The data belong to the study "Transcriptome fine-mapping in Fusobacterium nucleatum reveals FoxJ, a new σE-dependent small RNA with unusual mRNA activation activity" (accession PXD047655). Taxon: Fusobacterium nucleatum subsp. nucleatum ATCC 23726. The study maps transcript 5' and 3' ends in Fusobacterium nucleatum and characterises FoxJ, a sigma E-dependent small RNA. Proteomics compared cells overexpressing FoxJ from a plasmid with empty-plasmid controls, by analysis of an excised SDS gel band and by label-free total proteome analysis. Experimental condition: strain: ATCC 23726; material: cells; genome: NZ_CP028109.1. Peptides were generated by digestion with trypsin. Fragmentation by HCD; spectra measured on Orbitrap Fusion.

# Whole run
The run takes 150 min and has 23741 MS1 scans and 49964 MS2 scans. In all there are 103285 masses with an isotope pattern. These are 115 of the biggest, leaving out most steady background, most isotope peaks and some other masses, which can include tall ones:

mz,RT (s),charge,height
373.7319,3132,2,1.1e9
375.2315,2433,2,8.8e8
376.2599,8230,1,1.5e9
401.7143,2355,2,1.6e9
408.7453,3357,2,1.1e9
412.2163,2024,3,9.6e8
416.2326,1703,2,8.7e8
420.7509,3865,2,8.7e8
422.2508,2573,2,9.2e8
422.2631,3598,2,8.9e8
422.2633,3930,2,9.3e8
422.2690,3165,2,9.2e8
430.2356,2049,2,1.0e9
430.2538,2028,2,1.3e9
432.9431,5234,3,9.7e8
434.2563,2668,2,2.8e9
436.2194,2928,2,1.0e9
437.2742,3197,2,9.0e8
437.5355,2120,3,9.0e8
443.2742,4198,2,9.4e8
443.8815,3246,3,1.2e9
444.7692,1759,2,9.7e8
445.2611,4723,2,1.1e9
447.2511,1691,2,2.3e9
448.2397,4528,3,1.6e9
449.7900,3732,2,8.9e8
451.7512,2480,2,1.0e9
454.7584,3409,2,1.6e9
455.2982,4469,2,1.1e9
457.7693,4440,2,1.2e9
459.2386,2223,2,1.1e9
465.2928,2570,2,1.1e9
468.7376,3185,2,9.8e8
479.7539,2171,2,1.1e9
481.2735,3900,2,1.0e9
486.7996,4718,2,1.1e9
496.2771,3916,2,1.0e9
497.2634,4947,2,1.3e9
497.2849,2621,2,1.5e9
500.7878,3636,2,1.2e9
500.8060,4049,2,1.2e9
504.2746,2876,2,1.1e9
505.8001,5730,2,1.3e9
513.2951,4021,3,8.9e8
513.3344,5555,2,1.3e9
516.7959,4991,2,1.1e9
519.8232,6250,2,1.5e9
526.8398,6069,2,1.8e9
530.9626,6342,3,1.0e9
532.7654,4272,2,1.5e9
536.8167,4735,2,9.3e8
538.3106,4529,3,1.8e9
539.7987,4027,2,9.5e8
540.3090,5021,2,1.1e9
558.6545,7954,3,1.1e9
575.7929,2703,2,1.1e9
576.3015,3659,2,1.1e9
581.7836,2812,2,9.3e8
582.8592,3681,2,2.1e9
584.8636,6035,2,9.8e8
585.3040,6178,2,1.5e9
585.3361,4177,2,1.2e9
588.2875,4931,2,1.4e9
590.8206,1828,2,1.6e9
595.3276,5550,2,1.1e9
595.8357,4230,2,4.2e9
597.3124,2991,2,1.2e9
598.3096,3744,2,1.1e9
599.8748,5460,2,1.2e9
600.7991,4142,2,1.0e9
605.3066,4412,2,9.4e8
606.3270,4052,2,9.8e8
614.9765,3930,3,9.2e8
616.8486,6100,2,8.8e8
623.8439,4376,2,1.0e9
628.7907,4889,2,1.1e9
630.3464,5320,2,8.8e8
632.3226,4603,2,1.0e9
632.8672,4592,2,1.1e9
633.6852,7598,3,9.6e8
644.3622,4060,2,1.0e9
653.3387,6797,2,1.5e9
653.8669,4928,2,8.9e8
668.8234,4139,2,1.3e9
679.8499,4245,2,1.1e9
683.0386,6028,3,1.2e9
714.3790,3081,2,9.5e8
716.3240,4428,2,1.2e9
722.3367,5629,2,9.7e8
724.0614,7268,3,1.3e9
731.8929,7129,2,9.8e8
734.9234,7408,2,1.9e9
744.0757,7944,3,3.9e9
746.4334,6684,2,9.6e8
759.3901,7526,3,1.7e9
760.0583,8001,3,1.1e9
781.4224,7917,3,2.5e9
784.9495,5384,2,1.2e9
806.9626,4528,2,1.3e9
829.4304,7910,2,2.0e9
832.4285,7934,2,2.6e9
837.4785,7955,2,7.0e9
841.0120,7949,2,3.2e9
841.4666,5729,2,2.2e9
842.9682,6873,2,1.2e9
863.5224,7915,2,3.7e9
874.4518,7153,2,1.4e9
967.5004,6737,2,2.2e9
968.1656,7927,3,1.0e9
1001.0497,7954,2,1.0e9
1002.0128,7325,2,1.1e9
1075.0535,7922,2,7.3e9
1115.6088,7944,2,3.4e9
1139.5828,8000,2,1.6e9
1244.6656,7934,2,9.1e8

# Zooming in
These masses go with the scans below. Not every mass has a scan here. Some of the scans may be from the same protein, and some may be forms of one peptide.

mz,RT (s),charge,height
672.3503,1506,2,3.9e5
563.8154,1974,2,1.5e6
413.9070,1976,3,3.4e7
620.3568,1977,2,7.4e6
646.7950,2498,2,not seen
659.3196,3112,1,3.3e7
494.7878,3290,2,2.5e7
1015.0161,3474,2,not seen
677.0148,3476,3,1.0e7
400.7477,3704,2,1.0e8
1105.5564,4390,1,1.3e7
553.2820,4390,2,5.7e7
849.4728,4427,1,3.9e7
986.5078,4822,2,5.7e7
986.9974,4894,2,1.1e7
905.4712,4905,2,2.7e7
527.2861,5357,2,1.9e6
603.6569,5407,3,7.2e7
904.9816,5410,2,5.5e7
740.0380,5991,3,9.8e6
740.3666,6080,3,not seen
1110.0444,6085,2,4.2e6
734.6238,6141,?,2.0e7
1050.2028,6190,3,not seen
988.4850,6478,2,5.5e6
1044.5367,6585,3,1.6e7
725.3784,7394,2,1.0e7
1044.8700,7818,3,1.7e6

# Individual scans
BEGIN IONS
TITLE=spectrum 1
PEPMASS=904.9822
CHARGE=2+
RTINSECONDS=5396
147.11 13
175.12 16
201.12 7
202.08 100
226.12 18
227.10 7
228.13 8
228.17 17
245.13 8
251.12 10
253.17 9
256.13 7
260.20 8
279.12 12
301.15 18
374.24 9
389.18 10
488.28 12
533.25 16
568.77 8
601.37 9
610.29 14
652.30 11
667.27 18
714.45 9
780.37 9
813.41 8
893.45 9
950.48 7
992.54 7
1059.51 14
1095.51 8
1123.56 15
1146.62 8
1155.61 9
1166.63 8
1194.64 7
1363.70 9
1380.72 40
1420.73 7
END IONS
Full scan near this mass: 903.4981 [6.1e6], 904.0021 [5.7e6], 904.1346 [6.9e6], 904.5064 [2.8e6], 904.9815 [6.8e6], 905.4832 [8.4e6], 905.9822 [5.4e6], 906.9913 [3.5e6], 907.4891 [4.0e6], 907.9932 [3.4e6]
Peptide candidates: {"SNVKPQYYDLLNNIK": 0.99}
Peak labels:
| m/z | ion |
|---|---|
| 202.08 | b2 |
| 1380.72 | y11 |
| 226.12 | PQ internal |
| 667.27 | PQYYD internal |
| 301.15 | b3 |
| 228.17 | VK internal |
| 147.11 | y1 |
| 488.28 | y4 |
| 389.18 | PQY internal |
| 601.37 | y5 |
| 1155.61 | y9 |
| 714.45 | y6 |
| 1363.70 | y11-NH3 |
| 374.24 | y3 |
| 228.13 | LN internal |
| 260.20 | y2 |
| 1095.51 | b9 |
| 992.54 | y8 |

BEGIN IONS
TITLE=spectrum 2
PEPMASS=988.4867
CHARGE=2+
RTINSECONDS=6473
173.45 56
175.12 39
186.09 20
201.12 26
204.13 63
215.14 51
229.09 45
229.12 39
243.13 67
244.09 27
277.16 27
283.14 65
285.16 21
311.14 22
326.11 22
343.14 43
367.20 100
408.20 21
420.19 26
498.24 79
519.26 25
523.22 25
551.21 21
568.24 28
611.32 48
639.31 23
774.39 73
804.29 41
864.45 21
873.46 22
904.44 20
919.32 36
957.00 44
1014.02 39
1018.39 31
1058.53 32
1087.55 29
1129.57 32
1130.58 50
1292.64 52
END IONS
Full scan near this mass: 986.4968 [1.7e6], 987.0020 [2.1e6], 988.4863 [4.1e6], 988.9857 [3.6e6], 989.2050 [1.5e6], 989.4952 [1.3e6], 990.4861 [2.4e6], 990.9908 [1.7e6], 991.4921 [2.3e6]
Peptide candidates: {"LENNNVYANAVYLMYGK": 0.99}
Peak labels:
| m/z | ion |
|---|---|
| 367.20 | y3 |
| 498.24 | y4 |
| 774.39 | y6 |
| 243.13 | b2 |
| 204.13 | y2 |
| 1292.64 | y11 |
| 215.14 | a2 |
| 611.32 | y5 |
| 229.09 | NN internal |
| 343.14 | NNN internal |
| 1129.57 | y10 |
| 1058.53 | y9 |
| 568.24 | b5-NH3 |
| 277.16 | YL internal |
| 244.09 | EN internal |
| 420.19 | YANA internal |
| 873.46 | y7 |
| 408.20 | YLM internal |
| 285.16 | NAV internal |
| 186.09 | AN internal |

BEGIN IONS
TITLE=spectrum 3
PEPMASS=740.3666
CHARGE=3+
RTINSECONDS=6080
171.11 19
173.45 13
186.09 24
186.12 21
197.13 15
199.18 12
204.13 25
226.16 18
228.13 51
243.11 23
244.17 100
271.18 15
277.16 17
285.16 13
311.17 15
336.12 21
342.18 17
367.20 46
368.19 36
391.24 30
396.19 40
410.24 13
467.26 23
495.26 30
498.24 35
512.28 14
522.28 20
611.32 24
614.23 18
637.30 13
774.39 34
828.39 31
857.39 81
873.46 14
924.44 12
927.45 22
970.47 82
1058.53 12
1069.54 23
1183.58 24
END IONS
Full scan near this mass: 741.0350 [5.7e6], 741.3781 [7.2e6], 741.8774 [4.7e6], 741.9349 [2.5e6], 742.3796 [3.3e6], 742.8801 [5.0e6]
Peptide candidates: {"N[Deamidated]KLENNNVYANAVYLMYGK": 0.30, "NKLENNN[Deamidated]VYANAVYLMYGK": 0.25, "NKLENN[Deamidated]NVYANAVYLMYGK": 0.20, "NKLEN[Deamidated]NNVYANAVYLMYGK": 0.15}
Positional isomers that this scan does not fully resolve.
Peak labels (first sequence):
| m/z | ion |
|---|---|
| 367.20 | y3 |
| 498.24 | y4 |
| 774.39 | y6 |
| 828.39 | b7 |
| 204.13 | y2 |
| 611.32 | y5 |
| 927.45 | b8 |
| 186.12 | y2-H2O |
| 873.46 | y7 |
| 285.16 | NAV internal |
| 1058.53 | y9 |

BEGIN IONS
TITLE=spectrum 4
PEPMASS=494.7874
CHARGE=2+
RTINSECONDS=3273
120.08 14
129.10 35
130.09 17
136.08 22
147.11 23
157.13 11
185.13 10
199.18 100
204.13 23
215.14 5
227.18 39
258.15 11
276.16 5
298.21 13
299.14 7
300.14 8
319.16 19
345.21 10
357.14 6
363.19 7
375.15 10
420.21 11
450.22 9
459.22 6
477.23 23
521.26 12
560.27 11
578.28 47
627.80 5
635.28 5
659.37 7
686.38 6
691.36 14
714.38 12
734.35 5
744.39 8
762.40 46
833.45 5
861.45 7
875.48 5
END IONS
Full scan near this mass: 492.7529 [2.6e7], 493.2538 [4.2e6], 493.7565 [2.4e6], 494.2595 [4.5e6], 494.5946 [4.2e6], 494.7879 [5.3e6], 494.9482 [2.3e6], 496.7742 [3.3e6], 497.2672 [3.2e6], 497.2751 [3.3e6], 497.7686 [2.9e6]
Peptide candidates: {"ILADNITTK": 0.80, "LIETQKEK": 0.10}
More than one sequence is compatible with the scan.
Peak labels (first sequence):
| m/z | ion |
|---|---|
| 199.18 | a2 |
| 762.40 | y7 |
| 227.18 | b2 |
| 129.10 | y1-H2O |
| 147.11 | y1 |
| 130.09 | y1-NH3 |
| 691.36 | y6 |
| 298.21 | b3 |
| 157.13 | LA-CO internal |
| 185.13 | LA internal |
| 744.39 | y7-H2O |
| 215.14 | IT internal |
| 875.48 | y8 |
Likely co-fragmented peptide: IISRDEFVASSEK (3+), giving y2 276.16, y3 363.19, y4 450.22, y5 521.26, b6 714.38, b7 861.45

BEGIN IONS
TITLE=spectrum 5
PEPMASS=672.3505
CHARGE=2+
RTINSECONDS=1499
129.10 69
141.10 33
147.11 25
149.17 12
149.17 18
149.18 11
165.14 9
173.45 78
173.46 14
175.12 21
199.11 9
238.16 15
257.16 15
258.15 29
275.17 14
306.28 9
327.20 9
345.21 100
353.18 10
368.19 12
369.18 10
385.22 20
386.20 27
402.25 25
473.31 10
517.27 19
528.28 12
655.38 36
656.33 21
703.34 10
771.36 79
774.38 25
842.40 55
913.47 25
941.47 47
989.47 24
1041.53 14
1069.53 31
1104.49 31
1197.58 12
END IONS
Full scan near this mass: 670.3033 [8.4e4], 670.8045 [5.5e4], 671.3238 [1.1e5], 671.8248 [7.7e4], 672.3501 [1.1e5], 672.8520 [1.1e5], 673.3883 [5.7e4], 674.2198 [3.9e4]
Peptide candidates: unidentified

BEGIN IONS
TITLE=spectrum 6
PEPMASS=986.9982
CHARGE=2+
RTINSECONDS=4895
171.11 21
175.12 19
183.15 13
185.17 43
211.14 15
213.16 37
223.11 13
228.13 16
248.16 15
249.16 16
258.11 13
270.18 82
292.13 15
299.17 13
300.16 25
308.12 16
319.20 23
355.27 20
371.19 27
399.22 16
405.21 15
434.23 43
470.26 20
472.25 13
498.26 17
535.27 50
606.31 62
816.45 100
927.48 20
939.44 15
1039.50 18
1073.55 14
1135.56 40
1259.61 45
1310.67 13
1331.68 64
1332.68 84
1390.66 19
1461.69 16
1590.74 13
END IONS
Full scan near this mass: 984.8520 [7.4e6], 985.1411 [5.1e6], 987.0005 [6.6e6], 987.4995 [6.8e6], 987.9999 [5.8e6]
Peptide candidates: {"IVGIEAMGEEQPIATN[Deamidated]ATK": 0.99}
Peak labels:
| m/z | ion |
|---|---|
| 816.45 | y8 |
| 270.18 | b3 |
| 606.31 | y6 |
| 535.27 | y5 |
| 1259.61 | y12 |
| 434.23 | y4 |
| 185.17 | a2 |
| 213.16 | b2 |
| 371.19 | GIEA internal |
| 300.16 | GIE internal |
| 319.20 | y3 |
| 171.11 | GI internal |
| 927.48 | y9-NH3 |
| 1390.66 | y13 |
| 498.26 | PIATN[Deamidated] internal |
| 399.22 | VGIE internal |
| 1461.69 | y14 |
| 211.14 | PI internal |
| 248.16 | y2 |
| 1073.55 | y10 |
| 183.15 | PI-CO internal |
| 258.11 | EQ internal |
| 1590.74 | y15 |

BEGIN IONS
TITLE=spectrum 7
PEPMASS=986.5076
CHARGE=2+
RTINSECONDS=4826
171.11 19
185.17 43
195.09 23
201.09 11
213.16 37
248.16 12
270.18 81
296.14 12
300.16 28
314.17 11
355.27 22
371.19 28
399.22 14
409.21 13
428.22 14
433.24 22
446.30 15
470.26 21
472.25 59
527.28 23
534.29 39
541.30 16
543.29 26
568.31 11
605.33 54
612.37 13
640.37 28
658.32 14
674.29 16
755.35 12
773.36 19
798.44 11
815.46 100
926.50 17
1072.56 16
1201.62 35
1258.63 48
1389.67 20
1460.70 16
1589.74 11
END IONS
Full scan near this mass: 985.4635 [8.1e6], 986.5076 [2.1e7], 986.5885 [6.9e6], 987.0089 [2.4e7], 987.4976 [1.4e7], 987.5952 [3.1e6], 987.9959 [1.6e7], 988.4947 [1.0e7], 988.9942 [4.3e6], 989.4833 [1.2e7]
Relative to scan 6, this peptide measures about 0.98 Da lighter. Shared peaks include that scan's b2, b3 and y2. Moved by the same mass: that scan's y4 to 433.24, y5 to 534.29, y6 to 605.33, y8 to 815.46, y10 to 1072.56.
Peptide candidates: {"IVGIEAMGEEQPIATNATK": 0.99}
Peak labels:
| m/z | ion |
|---|---|
| 815.46 | y8 |
| 270.18 | b3 |
| 605.33 | y6 |
| 1258.63 | y12 |
| 185.17 | a2 |
| 534.29 | y5 |
| 213.16 | b2 |
| 1201.62 | y11 |
| 300.16 | GIE internal |
| 371.19 | GIEA internal |
| 433.24 | y4 |
| 1389.67 | y13 |
| 171.11 | GI internal |
| 926.50 | y9-NH3 |
| 1460.70 | y14 |
| 1072.56 | y10 |
| 399.22 | VGIE internal |
| 248.16 | y2 |
| 314.17 | IEA internal |
| 201.09 | EA internal |
| 1589.74 | y15 |
| 568.31 | PIATNA internal |
| 798.44 | y8-NH3 |
Likely co-fragmented peptide: GHTSGYAVPTFVVDAPGGGGK (2+), giving b2 195.09, b3 296.14, y6 472.25, y7 543.29, y8 658.32, b7 674.29, b8 773.36

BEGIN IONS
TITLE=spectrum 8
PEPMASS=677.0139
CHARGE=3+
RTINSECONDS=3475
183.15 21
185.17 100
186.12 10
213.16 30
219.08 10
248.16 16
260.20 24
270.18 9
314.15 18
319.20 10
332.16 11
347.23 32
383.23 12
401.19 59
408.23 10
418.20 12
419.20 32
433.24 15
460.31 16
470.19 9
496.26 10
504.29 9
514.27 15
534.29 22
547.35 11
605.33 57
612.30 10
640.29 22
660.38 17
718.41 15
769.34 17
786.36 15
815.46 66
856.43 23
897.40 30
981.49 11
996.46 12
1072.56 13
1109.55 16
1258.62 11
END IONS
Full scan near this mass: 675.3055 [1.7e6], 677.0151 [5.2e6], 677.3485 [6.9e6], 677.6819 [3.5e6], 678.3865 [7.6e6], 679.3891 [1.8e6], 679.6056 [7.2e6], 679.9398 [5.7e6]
Peptide candidates: {"IVGIE[Carbamidomethyl]AMGEEQPIATNATK": 0.15, "[Carbamidomethyl]-IVGIEAMGEEQPIATNATK": 0.15, "IVGIEAM[Carbamidomethyl]GEEQPIATNATK": 0.05, "IVGIEAMGE[Carbamidomethyl]EQPIATNATK": 0.05}
Positional isomers that this scan does not fully resolve.
Peak labels (first sequence):
| m/z | ion |
|---|---|
| 185.17 | a2 |
| 815.46 | y8 |
| 605.33 | y6 |
| 213.16 | b2 |
| 534.29 | y5 |
| 248.16 | y2 |
| 718.41 | y7 |
| 433.24 | y4 |
| 1072.56 | y10 |
| 383.23 | PIAT internal |
| 1258.62 | y12 |
| 408.23 | y8++ |
| 319.20 | y3 |
| 270.18 | b3 |

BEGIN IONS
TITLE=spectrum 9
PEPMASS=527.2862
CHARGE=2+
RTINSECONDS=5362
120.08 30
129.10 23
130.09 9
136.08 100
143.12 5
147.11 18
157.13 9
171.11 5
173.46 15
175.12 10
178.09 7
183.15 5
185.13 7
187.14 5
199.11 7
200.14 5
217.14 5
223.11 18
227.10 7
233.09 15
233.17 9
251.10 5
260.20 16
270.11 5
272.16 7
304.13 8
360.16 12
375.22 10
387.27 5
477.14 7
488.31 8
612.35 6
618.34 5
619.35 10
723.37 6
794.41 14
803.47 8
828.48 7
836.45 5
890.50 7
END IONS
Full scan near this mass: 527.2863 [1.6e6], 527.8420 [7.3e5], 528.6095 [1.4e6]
Peptide candidates: {"YSALMIDLK": 0.99}
Peak labels:
| m/z | ion |
|---|---|
| 136.08 | Imm-Y |
| 129.10 | y1-H2O |
| 223.11 | a2 |
| 147.11 | y1 |
| 260.20 | y2 |
| 233.09 | b2-H2O |
| 360.16 | MID internal |
| 375.22 | y3 |
| 619.35 | y5 |
| 130.09 | y1-NH3 |
| 157.13 | AL-CO internal |
| 304.13 | b3-H2O |
| 803.47 | y7 |
| 488.31 | y4 |
| 272.16 | SAL internal |
| 890.50 | y8 |
| 185.13 | AL internal |
| 251.10 | b2 |

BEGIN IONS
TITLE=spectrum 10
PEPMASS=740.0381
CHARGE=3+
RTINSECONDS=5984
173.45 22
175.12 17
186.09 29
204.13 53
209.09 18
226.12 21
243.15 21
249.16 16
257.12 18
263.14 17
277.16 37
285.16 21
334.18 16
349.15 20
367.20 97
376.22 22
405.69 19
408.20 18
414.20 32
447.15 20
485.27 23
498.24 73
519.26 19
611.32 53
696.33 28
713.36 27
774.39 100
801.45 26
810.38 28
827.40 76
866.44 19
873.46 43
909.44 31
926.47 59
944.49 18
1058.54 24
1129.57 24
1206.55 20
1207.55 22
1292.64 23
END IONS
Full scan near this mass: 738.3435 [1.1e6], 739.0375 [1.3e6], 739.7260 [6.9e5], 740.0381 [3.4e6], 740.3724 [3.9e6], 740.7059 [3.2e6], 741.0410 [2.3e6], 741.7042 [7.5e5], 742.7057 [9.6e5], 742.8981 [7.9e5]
Compared with scan 2, this peptide measures about 242.13 Da heavier. Shared peaks include scan 2's y3, y4, y5, y6, y7, y9, y10 and y11. Shifted by that mass: scan 2's b2 to 485.27 (b4 here).
Peptide candidates: {"NKLENNNVYANAVYLMYGK": 0.99}
Peak labels:
| m/z | ion |
|---|---|
| 774.39 | y6 |
| 367.20 | y3 |
| 827.40 | b7 |
| 498.24 | y4 |
| 926.47 | b8 |
| 611.32 | y5 |
| 204.13 | y2 |
| 873.46 | y7 |
| 277.16 | YL internal |
| 414.20 | b7++ |
| 909.44 | b8-NH3 |
| 186.09 | AN internal |
| 696.33 | b6-NH3 |
| 810.38 | b7-NH3 |
| 713.36 | b6 |
| 1058.54 | y9 |
| 1129.57 | y10 |
| 485.27 | b4 |
| 1292.64 | y11 |
| 376.22 | VYL internal |
| 285.16 | NAV internal |
| 226.12 | b2-NH3 |
| 243.15 | b2 |
| 349.15 | YAN internal |
| 405.69 | b7-NH3++ |
| 257.12 | ANA internal |
| 944.49 | y8 |
| 408.20 | YLM internal |
| 263.14 | VY internal |
| 334.18 | VYA internal |
| 249.16 | YL-CO internal |

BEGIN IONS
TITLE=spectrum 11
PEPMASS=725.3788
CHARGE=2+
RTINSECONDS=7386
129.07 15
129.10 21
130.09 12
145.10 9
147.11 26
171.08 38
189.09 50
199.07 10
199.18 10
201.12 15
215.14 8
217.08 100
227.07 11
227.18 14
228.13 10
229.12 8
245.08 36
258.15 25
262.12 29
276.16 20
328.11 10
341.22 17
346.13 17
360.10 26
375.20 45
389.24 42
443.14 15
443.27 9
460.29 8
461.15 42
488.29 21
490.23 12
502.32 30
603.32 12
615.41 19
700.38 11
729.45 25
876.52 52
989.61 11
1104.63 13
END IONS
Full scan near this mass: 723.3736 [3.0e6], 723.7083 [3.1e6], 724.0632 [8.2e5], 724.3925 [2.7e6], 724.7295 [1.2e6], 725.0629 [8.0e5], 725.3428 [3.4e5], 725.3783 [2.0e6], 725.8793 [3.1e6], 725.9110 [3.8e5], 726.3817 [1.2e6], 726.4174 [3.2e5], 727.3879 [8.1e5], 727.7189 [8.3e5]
Peptide candidates: {"TDEDIFNLLLEK": 0.50, "TDEDIFNILLEK": 0.50}
These differ only by I and L, which have the same mass.
Peak labels (first sequence):
| m/z | ion |
|---|---|
| 217.08 | b2 |
| 876.52 | y7 |
| 189.09 | a2 |
| 375.20 | IFN internal |
| 389.24 | y3 |
| 461.15 | b4 |
| 245.08 | DE internal |
| 502.32 | y4 |
| 262.12 | FN internal |
| 147.11 | y1 |
| 360.10 | DED internal |
| 729.45 | y6 |
| 258.15 | y2-H2O |
| 488.29 | IFNL internal |
| 129.10 | y1-H2O |
| 276.16 | y2 |
| 615.41 | y5 |
| 346.13 | b3 |
| 341.22 | NLL internal |
| 443.14 | b4-H2O |
| 201.12 | DI-CO internal |
| 227.18 | LL internal |
| 1104.63 | y9 |
| 130.09 | y1-NH3 |
| 227.07 | DE-H2O internal |
| 989.61 | y8 |
| 328.11 | b3-H2O |
| 228.13 | NL internal |
| 199.07 | b2-H2O |
| 199.18 | LL-CO internal |
| 229.12 | DI internal |

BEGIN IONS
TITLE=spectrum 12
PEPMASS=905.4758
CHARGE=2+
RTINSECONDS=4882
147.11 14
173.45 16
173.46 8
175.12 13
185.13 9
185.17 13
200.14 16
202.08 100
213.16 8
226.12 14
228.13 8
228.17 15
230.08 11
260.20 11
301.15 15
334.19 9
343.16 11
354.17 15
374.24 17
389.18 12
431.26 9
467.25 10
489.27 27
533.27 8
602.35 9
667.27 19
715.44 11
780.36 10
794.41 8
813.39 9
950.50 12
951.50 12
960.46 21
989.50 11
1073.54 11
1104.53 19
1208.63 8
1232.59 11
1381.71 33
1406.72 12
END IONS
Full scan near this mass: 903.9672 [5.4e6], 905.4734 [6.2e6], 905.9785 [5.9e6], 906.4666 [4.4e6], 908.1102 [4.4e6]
Against scan 1, the neutral mass is about 0.99 Da heavier. The peaks in common include scan 1's b2, b3, y1, y2 and y3. Moved by the same mass: that scan's y4 to 489.27, y5 to 602.35, y6 to 715.44, y11 to 1381.71.
Peptide candidates: {"SNVKPQYYDLLN[Deamidated]NIK": 0.98}
Peak labels:
| m/z | ion |
|---|---|
| 202.08 | b2 |
| 1381.71 | y11 |
| 489.27 | y4 |
| 667.27 | PQYYD internal |
| 374.24 | y3 |
| 301.15 | b3 |
| 147.11 | y1 |
| 389.18 | PQY internal |
| 343.16 | LN[Deamidated]N internal |
| 260.20 | y2 |
| 715.44 | y6 |
| 780.36 | PQYYDL internal |
| 602.35 | y5 |

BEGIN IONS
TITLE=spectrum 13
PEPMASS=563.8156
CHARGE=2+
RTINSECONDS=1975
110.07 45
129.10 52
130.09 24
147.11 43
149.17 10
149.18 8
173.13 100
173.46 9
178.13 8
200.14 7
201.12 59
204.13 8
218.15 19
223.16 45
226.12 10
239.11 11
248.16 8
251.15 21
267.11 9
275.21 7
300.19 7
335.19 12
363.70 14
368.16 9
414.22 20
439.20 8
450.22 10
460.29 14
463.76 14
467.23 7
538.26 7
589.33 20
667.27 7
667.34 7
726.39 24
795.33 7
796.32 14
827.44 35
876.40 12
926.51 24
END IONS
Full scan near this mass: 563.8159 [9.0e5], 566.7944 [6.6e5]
Peptide candidates: {"SIVTHEANKK": 0.99}
Peak labels:
| m/z | ion |
|---|---|
| 173.13 | a2 |
| 201.12 | b2 |
| 129.10 | y1-H2O |
| 110.07 | Imm-H |
| 147.11 | y1 |
| 827.44 | y7 |
| 130.09 | y1-NH3 |
| 926.51 | y8 |
| 726.39 | y6 |
| 414.22 | y7++ |
| 589.33 | y5 |
| 463.76 | y8++ |
| 460.29 | y4 |
| 363.70 | y6++ |
| 239.11 | TH internal |
| 267.11 | HE internal |
| 368.16 | THE internal |
| 439.20 | THEA internal |
| 667.34 | b6 |
| 467.23 | VTHE internal |
| 300.19 | b3 |
| 275.21 | y2 |

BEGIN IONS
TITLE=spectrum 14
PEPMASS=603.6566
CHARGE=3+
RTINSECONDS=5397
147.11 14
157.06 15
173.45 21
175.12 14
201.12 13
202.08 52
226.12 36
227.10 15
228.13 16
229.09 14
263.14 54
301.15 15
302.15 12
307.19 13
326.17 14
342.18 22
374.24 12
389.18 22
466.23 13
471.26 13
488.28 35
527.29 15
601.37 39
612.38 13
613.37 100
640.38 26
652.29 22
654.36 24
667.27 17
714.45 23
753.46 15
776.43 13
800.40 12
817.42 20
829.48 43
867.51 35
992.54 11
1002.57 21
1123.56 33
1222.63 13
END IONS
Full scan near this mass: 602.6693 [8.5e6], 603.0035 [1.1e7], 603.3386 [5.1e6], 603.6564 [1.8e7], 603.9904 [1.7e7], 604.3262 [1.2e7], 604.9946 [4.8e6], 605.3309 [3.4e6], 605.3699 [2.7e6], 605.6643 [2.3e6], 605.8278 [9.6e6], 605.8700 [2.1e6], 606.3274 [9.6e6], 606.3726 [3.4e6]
Same neutral mass as scan 1, in a different charge state and at about the same time. Shared peaks include scan 1's b2, b3, y1, y3, y4, y5, y6 and y8.
Peptide candidates: {"SNVKPQYYDLLNNIK": 0.99}
Peak labels:
| m/z | ion |
|---|---|
| 202.08 | b2 |
| 829.48 | y7 |
| 601.37 | y5 |
| 488.28 | y4 |
| 654.36 | b6 |
| 714.45 | y6 |
| 342.18 | LNN internal |
| 389.18 | PQY internal |
| 817.42 | b7 |
| 667.27 | PQYYD internal |
| 301.15 | b3 |
| 147.11 | y1 |
| 471.26 | y4-NH3 |
| 374.24 | y3 |
| 800.40 | b7-NH3 |
| 992.54 | y8 |
Likely co-fragmented peptide: IREQLLNYYPEVIR (3+), giving y1 175.12, b4 527.29, y5 613.37, b5 640.38, b6 753.46, y6 776.43, b7 867.51

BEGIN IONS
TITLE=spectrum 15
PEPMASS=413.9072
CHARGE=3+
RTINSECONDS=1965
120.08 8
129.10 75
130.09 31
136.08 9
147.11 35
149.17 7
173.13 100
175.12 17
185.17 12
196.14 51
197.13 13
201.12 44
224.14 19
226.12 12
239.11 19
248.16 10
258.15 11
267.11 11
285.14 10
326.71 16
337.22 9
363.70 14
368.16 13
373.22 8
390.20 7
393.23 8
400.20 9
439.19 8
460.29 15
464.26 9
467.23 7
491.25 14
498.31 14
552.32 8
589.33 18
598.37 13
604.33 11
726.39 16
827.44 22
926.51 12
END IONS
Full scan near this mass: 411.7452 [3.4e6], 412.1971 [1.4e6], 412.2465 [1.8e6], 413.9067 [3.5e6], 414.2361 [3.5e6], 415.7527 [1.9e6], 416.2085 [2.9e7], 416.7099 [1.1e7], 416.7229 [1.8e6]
Relative to scan 13, this peptide measures about 113.08 Da heavier. The two peak together, so the shorter may have broken off the longer in the ion source. The peaks in common include scan 13's y1, y4, y5, y6, y6++, y7 and y8.
Peptide candidates: {"ISIVTHEANKK": 0.99}
Peak labels:
| m/z | ion |
|---|---|
| 173.13 | a2 |
| 129.10 | y1-H2O |
| 201.12 | b2 |
| 147.11 | y1 |
| 130.09 | y1-NH3 |
| 827.44 | y7 |
| 239.11 | TH internal |
| 589.33 | y5 |
| 726.39 | y6 |
| 460.29 | y4 |
| 363.70 | y6++ |
| 368.16 | THE internal |
| 926.51 | y8 |
| 267.11 | HE internal |
| 439.19 | THEA internal |
| 467.23 | VTHE internal |

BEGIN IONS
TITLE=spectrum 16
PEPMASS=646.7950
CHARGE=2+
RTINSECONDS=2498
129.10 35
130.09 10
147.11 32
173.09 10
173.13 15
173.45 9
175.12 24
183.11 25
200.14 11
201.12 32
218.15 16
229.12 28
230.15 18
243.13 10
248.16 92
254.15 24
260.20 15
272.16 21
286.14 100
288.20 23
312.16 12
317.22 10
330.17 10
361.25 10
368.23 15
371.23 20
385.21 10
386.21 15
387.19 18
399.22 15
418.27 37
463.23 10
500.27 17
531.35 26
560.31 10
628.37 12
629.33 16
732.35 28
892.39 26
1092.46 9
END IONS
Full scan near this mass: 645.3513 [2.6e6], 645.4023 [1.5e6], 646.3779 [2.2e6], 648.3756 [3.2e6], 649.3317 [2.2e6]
Peptide candidates: {"LSAEC[Carbamidomethyl]GN[Deamidated]DNIAK": 0.95}
Peak labels:
| m/z | ion |
|---|---|
| 129.10 | y1-H2O |
| 201.12 | b2 |
| 147.11 | y1 |
| 732.35 | y7 |
| 892.39 | y8 |
| 183.11 | b2-H2O |
| 254.15 | b3-H2O |
| 272.16 | b3 |
| 218.15 | y2 |
| 173.13 | a2 |
| 200.14 | y2-H2O |
| 130.09 | y1-NH3 |
| 560.31 | y5 |
| 1092.46 | y10 |

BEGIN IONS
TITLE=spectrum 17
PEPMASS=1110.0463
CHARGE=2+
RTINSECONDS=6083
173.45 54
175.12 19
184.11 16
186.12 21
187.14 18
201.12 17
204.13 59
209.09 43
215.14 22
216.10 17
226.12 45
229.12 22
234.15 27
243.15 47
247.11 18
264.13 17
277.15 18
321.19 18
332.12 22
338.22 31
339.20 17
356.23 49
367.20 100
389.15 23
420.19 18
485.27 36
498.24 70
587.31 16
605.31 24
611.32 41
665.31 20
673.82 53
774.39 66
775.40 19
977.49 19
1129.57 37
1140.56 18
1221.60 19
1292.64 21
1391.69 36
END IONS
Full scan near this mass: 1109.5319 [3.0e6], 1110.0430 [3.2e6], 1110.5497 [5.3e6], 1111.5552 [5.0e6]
Against scan 10, the neutral mass is about 0.99 Da heavier. Recurring here: scan 10's b4, y2, y3, y4, y5, y6, y10 and y11.
Peptide candidates: {"NKLENNN[Deamidated]VYANAVYLMYGK": 0.60, "NKLENN[Deamidated]NVYANAVYLMYGK": 0.20, "NKLEN[Deamidated]NNVYANAVYLMYGK": 0.15}
Positional isomers that this scan does not fully resolve.
Peak labels (first sequence):
| m/z | ion |
|---|---|
| 367.20 | y3 |
| 498.24 | y4 |
| 774.39 | y6 |
| 204.13 | y2 |
| 673.82 | b12++ |
| 356.23 | b3 |
| 243.15 | b2 |
| 226.12 | b2-NH3 |
| 611.32 | y5 |
| 1129.57 | y10 |
| 1391.69 | y12 |
| 485.27 | b4 |
| 338.22 | b3-H2O |
| 186.12 | y2-H2O |
| 1292.64 | y11 |
| 665.31 | b12-NH3++ |
| 420.19 | YANA internal |
| 277.15 | YL internal |
| 339.20 | b3-NH3 |

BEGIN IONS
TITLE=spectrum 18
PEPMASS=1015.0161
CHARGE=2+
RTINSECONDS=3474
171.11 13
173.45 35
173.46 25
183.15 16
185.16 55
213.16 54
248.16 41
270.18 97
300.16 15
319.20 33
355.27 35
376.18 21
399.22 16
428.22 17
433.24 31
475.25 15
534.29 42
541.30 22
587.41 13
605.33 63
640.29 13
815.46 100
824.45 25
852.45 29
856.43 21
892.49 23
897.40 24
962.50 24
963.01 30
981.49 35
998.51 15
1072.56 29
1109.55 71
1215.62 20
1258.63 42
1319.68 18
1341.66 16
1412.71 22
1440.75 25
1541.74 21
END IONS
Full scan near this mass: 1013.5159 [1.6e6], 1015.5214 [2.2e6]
Peptide candidates: {"IVGIEAM[Carbamidomethyl]GEEQPIATNATK": 0.30, "IVGIE[Carbamidomethyl]AMGEEQPIATNATK": 0.10, "[Carbamidomethyl]-IVGIEAMGEEQPIATNATK": 0.10}
Positional isomers that this scan does not fully resolve.
Peak labels (first sequence):
| m/z | ion |
|---|---|
| 815.46 | y8 |
| 270.18 | b3 |
| 605.33 | y6 |
| 185.16 | a2 |
| 213.16 | b2 |
| 534.29 | y5 |
| 1258.63 | y12 |
| 248.16 | y2 |
| 319.20 | y3 |
| 433.24 | y4 |
| 1072.56 | y10 |
| 399.22 | VGIE internal |
| 300.16 | GIE internal |
| 171.11 | GI internal |

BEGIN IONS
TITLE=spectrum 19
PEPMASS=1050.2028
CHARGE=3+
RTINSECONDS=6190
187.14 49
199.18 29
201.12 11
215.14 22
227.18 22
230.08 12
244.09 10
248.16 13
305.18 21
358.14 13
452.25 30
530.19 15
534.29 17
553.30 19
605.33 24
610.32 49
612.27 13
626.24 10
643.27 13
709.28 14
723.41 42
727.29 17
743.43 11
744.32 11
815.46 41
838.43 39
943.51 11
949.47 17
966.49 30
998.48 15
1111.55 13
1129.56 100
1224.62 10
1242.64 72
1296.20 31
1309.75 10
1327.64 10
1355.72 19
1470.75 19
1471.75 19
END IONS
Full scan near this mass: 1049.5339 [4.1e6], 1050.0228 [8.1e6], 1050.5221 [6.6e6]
Peptide candidates: {"LLEFGLSEDRIVGIEAM[Oxidation]GEEQPIATNATK at M+1": 0.60}
Peak labels:
| m/z | ion |
|---|---|
| 815.46 | y8 |
| 199.18 | a2 |
| 605.33 | y6 |
| 227.18 | b2 |
| 1355.72 | b12-NH3 |
| 534.29 | y5 |
| 248.16 | y2 |

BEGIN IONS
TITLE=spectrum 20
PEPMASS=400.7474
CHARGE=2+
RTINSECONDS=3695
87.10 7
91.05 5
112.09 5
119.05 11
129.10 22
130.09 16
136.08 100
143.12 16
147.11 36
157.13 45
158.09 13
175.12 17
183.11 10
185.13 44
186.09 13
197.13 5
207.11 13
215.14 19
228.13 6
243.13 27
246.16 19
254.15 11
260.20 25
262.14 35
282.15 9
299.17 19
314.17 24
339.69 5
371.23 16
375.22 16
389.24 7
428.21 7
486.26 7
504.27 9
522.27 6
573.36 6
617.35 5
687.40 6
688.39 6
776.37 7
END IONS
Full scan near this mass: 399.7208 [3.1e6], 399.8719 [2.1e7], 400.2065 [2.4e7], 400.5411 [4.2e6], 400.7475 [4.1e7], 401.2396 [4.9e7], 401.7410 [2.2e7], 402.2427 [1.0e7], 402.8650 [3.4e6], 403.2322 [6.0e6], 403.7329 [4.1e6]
Peptide candidates: {"INALELK": 0.99}
Peak labels:
| m/z | ion |
|---|---|
| 147.11 | y1 |
| 260.20 | y2 |
| 314.17 | ALE internal |
| 129.10 | y1-H2O |
| 299.17 | b3 |
| 371.23 | y3-H2O |
| 130.09 | y1-NH3 |
| 282.15 | b3-NH3 |
| 428.21 | NALE internal |
| 389.24 | y3 |
| 228.13 | b2 |
| 573.36 | y5 |
| 687.40 | y6 |

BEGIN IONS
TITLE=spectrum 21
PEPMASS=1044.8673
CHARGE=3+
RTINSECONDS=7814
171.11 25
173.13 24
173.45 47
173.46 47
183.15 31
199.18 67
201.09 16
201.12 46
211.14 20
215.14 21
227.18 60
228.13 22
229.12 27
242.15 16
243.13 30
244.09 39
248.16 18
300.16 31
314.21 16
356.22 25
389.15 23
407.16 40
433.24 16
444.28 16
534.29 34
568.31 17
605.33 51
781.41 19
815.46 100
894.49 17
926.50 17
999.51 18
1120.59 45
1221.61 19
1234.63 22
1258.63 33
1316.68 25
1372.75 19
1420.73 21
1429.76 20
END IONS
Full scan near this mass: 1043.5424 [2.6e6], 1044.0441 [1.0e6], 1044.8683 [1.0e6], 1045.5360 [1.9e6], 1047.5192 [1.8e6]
Peptide candidates: {"LLEFGLSEDRIVGIEAMGEEQPIATNATK at M+1": 0.90}
Peak labels:
| m/z | ion |
|---|---|
| 815.46 | y8 |
| 199.18 | a2 |
| 227.18 | b2 |
| 605.33 | y6 |
| 534.29 | y5 |
| 1258.63 | y12 |
| 300.16 | GIE internal |
| 356.22 | b3 |
| 1429.76 | b13 |
| 1372.75 | b12 |
| 248.16 | y2 |
| 926.50 | y9-NH3 |
| 568.31 | PIATNA internal |
| 433.24 | y4 |

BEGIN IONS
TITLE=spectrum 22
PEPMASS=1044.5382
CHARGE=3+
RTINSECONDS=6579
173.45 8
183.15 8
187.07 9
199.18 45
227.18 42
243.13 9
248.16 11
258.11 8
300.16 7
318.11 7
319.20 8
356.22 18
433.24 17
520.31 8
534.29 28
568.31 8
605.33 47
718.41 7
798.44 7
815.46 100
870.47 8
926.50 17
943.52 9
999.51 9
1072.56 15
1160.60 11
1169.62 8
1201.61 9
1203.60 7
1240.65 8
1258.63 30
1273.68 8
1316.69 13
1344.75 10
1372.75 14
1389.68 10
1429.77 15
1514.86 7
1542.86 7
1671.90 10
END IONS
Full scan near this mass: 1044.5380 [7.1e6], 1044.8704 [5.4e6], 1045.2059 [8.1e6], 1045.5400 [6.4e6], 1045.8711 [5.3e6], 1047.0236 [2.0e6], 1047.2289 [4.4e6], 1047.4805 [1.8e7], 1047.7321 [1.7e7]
Against scan 7, the neutral mass is about 1159.59 Da heavier. Shared peaks include scan 7's y4, y5, y6, y8, y10, y11, y12 and y13. Shifted by that mass: that scan's b2 to 1372.75 (b12 here), b3 to 1429.77 (b13 here).
Peptide candidates: {"LLEFGLSEDRIVGIEAMGEEQPIATNATK": 0.99}
Peak labels:
| m/z | ion |
|---|---|
| 815.46 | y8 |
| 605.33 | y6 |
| 199.18 | a2 |
| 227.18 | b2 |
| 1258.63 | y12 |
| 534.29 | y5 |
| 356.22 | b3 |
| 433.24 | y4 |
| 926.50 | y9-NH3 |
| 1429.77 | b13 |
| 1072.56 | y10 |
| 1372.75 | b12 |
| 248.16 | y2 |
| 1160.60 | b10 |
| 1389.68 | y13 |
| 1344.75 | a12 |
| 1671.90 | b15 |
| 243.13 | LE internal |
| 943.52 | y9 |
| 187.07 | GE internal |
| 1201.61 | y11 |
| 1273.68 | b11 |
| 568.31 | PIATNA internal |
| 258.11 | EQ internal |
| 319.20 | y3 |
| 1514.86 | a14 |
| 798.44 | y8-NH3 |
| 1542.86 | b14 |
| 300.16 | GIE internal |
| 718.41 | y7 |
| 318.11 | MGE internal |

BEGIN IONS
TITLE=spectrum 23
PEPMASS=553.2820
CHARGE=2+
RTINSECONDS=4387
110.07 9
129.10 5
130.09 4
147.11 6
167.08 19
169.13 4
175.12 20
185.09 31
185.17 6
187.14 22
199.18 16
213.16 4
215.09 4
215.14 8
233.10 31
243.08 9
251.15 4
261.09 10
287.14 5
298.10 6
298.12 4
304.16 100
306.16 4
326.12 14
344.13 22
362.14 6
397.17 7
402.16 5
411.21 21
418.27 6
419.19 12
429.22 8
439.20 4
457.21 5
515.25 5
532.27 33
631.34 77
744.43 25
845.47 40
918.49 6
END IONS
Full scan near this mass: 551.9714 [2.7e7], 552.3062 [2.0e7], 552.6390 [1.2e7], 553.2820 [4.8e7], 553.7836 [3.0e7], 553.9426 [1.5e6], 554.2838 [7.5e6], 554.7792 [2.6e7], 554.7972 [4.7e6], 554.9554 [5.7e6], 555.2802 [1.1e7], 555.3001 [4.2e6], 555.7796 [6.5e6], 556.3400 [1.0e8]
Peptide candidates: {"EMTIVLDER": 0.99}
Peak labels:
| m/z | ion |
|---|---|
| 304.16 | y2 |
| 631.34 | y5 |
| 845.47 | y7 |
| 532.27 | y4 |
| 233.10 | a2 |
| 744.43 | y6 |
| 187.14 | TI-CO internal |
| 344.13 | b3-H2O |
| 175.12 | y1 |
| 419.19 | y3 |
| 261.09 | b2 |
| 243.08 | b2-H2O |
| 215.14 | TI internal |
| 185.17 | IV-CO internal |
| 362.14 | b3 |
| 402.16 | y3-NH3 |
| 457.21 | b4-H2O |
| 515.25 | y4-NH3 |
| 287.14 | y2-NH3 |
| 213.16 | IV internal |

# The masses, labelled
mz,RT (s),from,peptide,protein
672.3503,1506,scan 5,unlabelled,-
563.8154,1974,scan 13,SIVTHEANKK,Methyltransferase domain protein (D5RBN9)
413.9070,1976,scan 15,ISIVTHEANKK,Methyltransferase domain protein (D5RBN9)
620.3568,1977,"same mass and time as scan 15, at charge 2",ISIVTHEANKK,Methyltransferase domain protein (D5RBN9)
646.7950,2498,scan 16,LSAEC[Carbamidomethyl]GN[Deamidated]DNIAK,Methyltransferase domain protein (D5RBN9)
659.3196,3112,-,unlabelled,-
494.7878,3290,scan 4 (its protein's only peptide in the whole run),ILADNITTK (uncertain),"Hemolysin (A0A133N9T6), if the peptide is right (rests on one peptide)"
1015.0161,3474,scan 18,IVGIEAM[Carbamidomethyl]GEEQPIATNATK (only a guess),"Outer membrane protein (Q8RGN8), if the peptide is right"
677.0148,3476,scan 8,IVGIE[Carbamidomethyl]AMGEEQPIATNATK (only a guess),"Outer membrane protein (Q8RGN8), if the peptide is right"
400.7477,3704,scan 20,INALELK,Outer membrane protein (Q8RGN8)
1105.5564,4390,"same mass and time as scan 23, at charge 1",EMTIVLDER,Outer membrane protein (Q8RGN8)
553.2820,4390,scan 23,EMTIVLDER,Outer membrane protein (Q8RGN8)
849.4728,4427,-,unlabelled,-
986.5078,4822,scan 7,IVGIEAMGEEQPIATNATK,Outer membrane protein (Q8RGN8)
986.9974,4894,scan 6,IVGIEAMGEEQPIATN[Deamidated]ATK,Outer membrane protein (Q8RGN8)
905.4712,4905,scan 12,SNVKPQYYDLLN[Deamidated]NIK,Outer membrane protein (Q8RGN8)
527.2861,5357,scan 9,YSALMIDLK,Uncharacterized protein (D5RAE5)
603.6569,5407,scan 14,SNVKPQYYDLLNNIK,Outer membrane protein (Q8RGN8)
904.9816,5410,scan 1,SNVKPQYYDLLNNIK,Outer membrane protein (Q8RGN8)
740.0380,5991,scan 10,NKLENNNVYANAVYLMYGK,Methyltransferase domain protein (D5RBN9)
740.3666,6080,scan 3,N[Deamidated]KLENNNVYANAVYLMYGK (site uncertain),Methyltransferase domain protein (D5RBN9)
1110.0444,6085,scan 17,NKLENNN[Deamidated]VYANAVYLMYGK (site uncertain),Methyltransferase domain protein (D5RBN9)
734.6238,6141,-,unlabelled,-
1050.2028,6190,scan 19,LLEFGLSEDRIVGIEAM[Oxidation]GEEQPIATNATK at M+1 (uncertain),"Outer membrane protein (Q8RGN8), if the peptide is right"
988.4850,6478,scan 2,LENNNVYANAVYLMYGK,Methyltransferase domain protein (D5RBN9)
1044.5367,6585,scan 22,LLEFGLSEDRIVGIEAMGEEQPIATNATK,Outer membrane protein (Q8RGN8)
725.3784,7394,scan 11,TDEDIFNLLLEK (I or L uncertain),Methyltransferase domain protein (D5RBN9)
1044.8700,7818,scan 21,LLEFGLSEDRIVGIEAMGEEQPIATNATK at M+1,Outer membrane protein (Q8RGN8)

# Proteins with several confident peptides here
- Scans 1, 6, 7, 12, 14, 20, 21, 22 and 23: 5 peptides of Outer membrane protein (FN0253, Q8RGN8). These scans cover residues 8-14, 26-34, 43-57 and 97-125 of its 157 residues. Scans 8, 18 and 19 may belong here too.
- Scans 2, 3, 10, 11, 13, 15, 16 and 17: 6 peptides of Methyltransferase domain protein (HMPREF0397_0624, D5RBN9). These scans cover residues 277-288, 302-312, 382-400 and 468-479 of its 517 residues.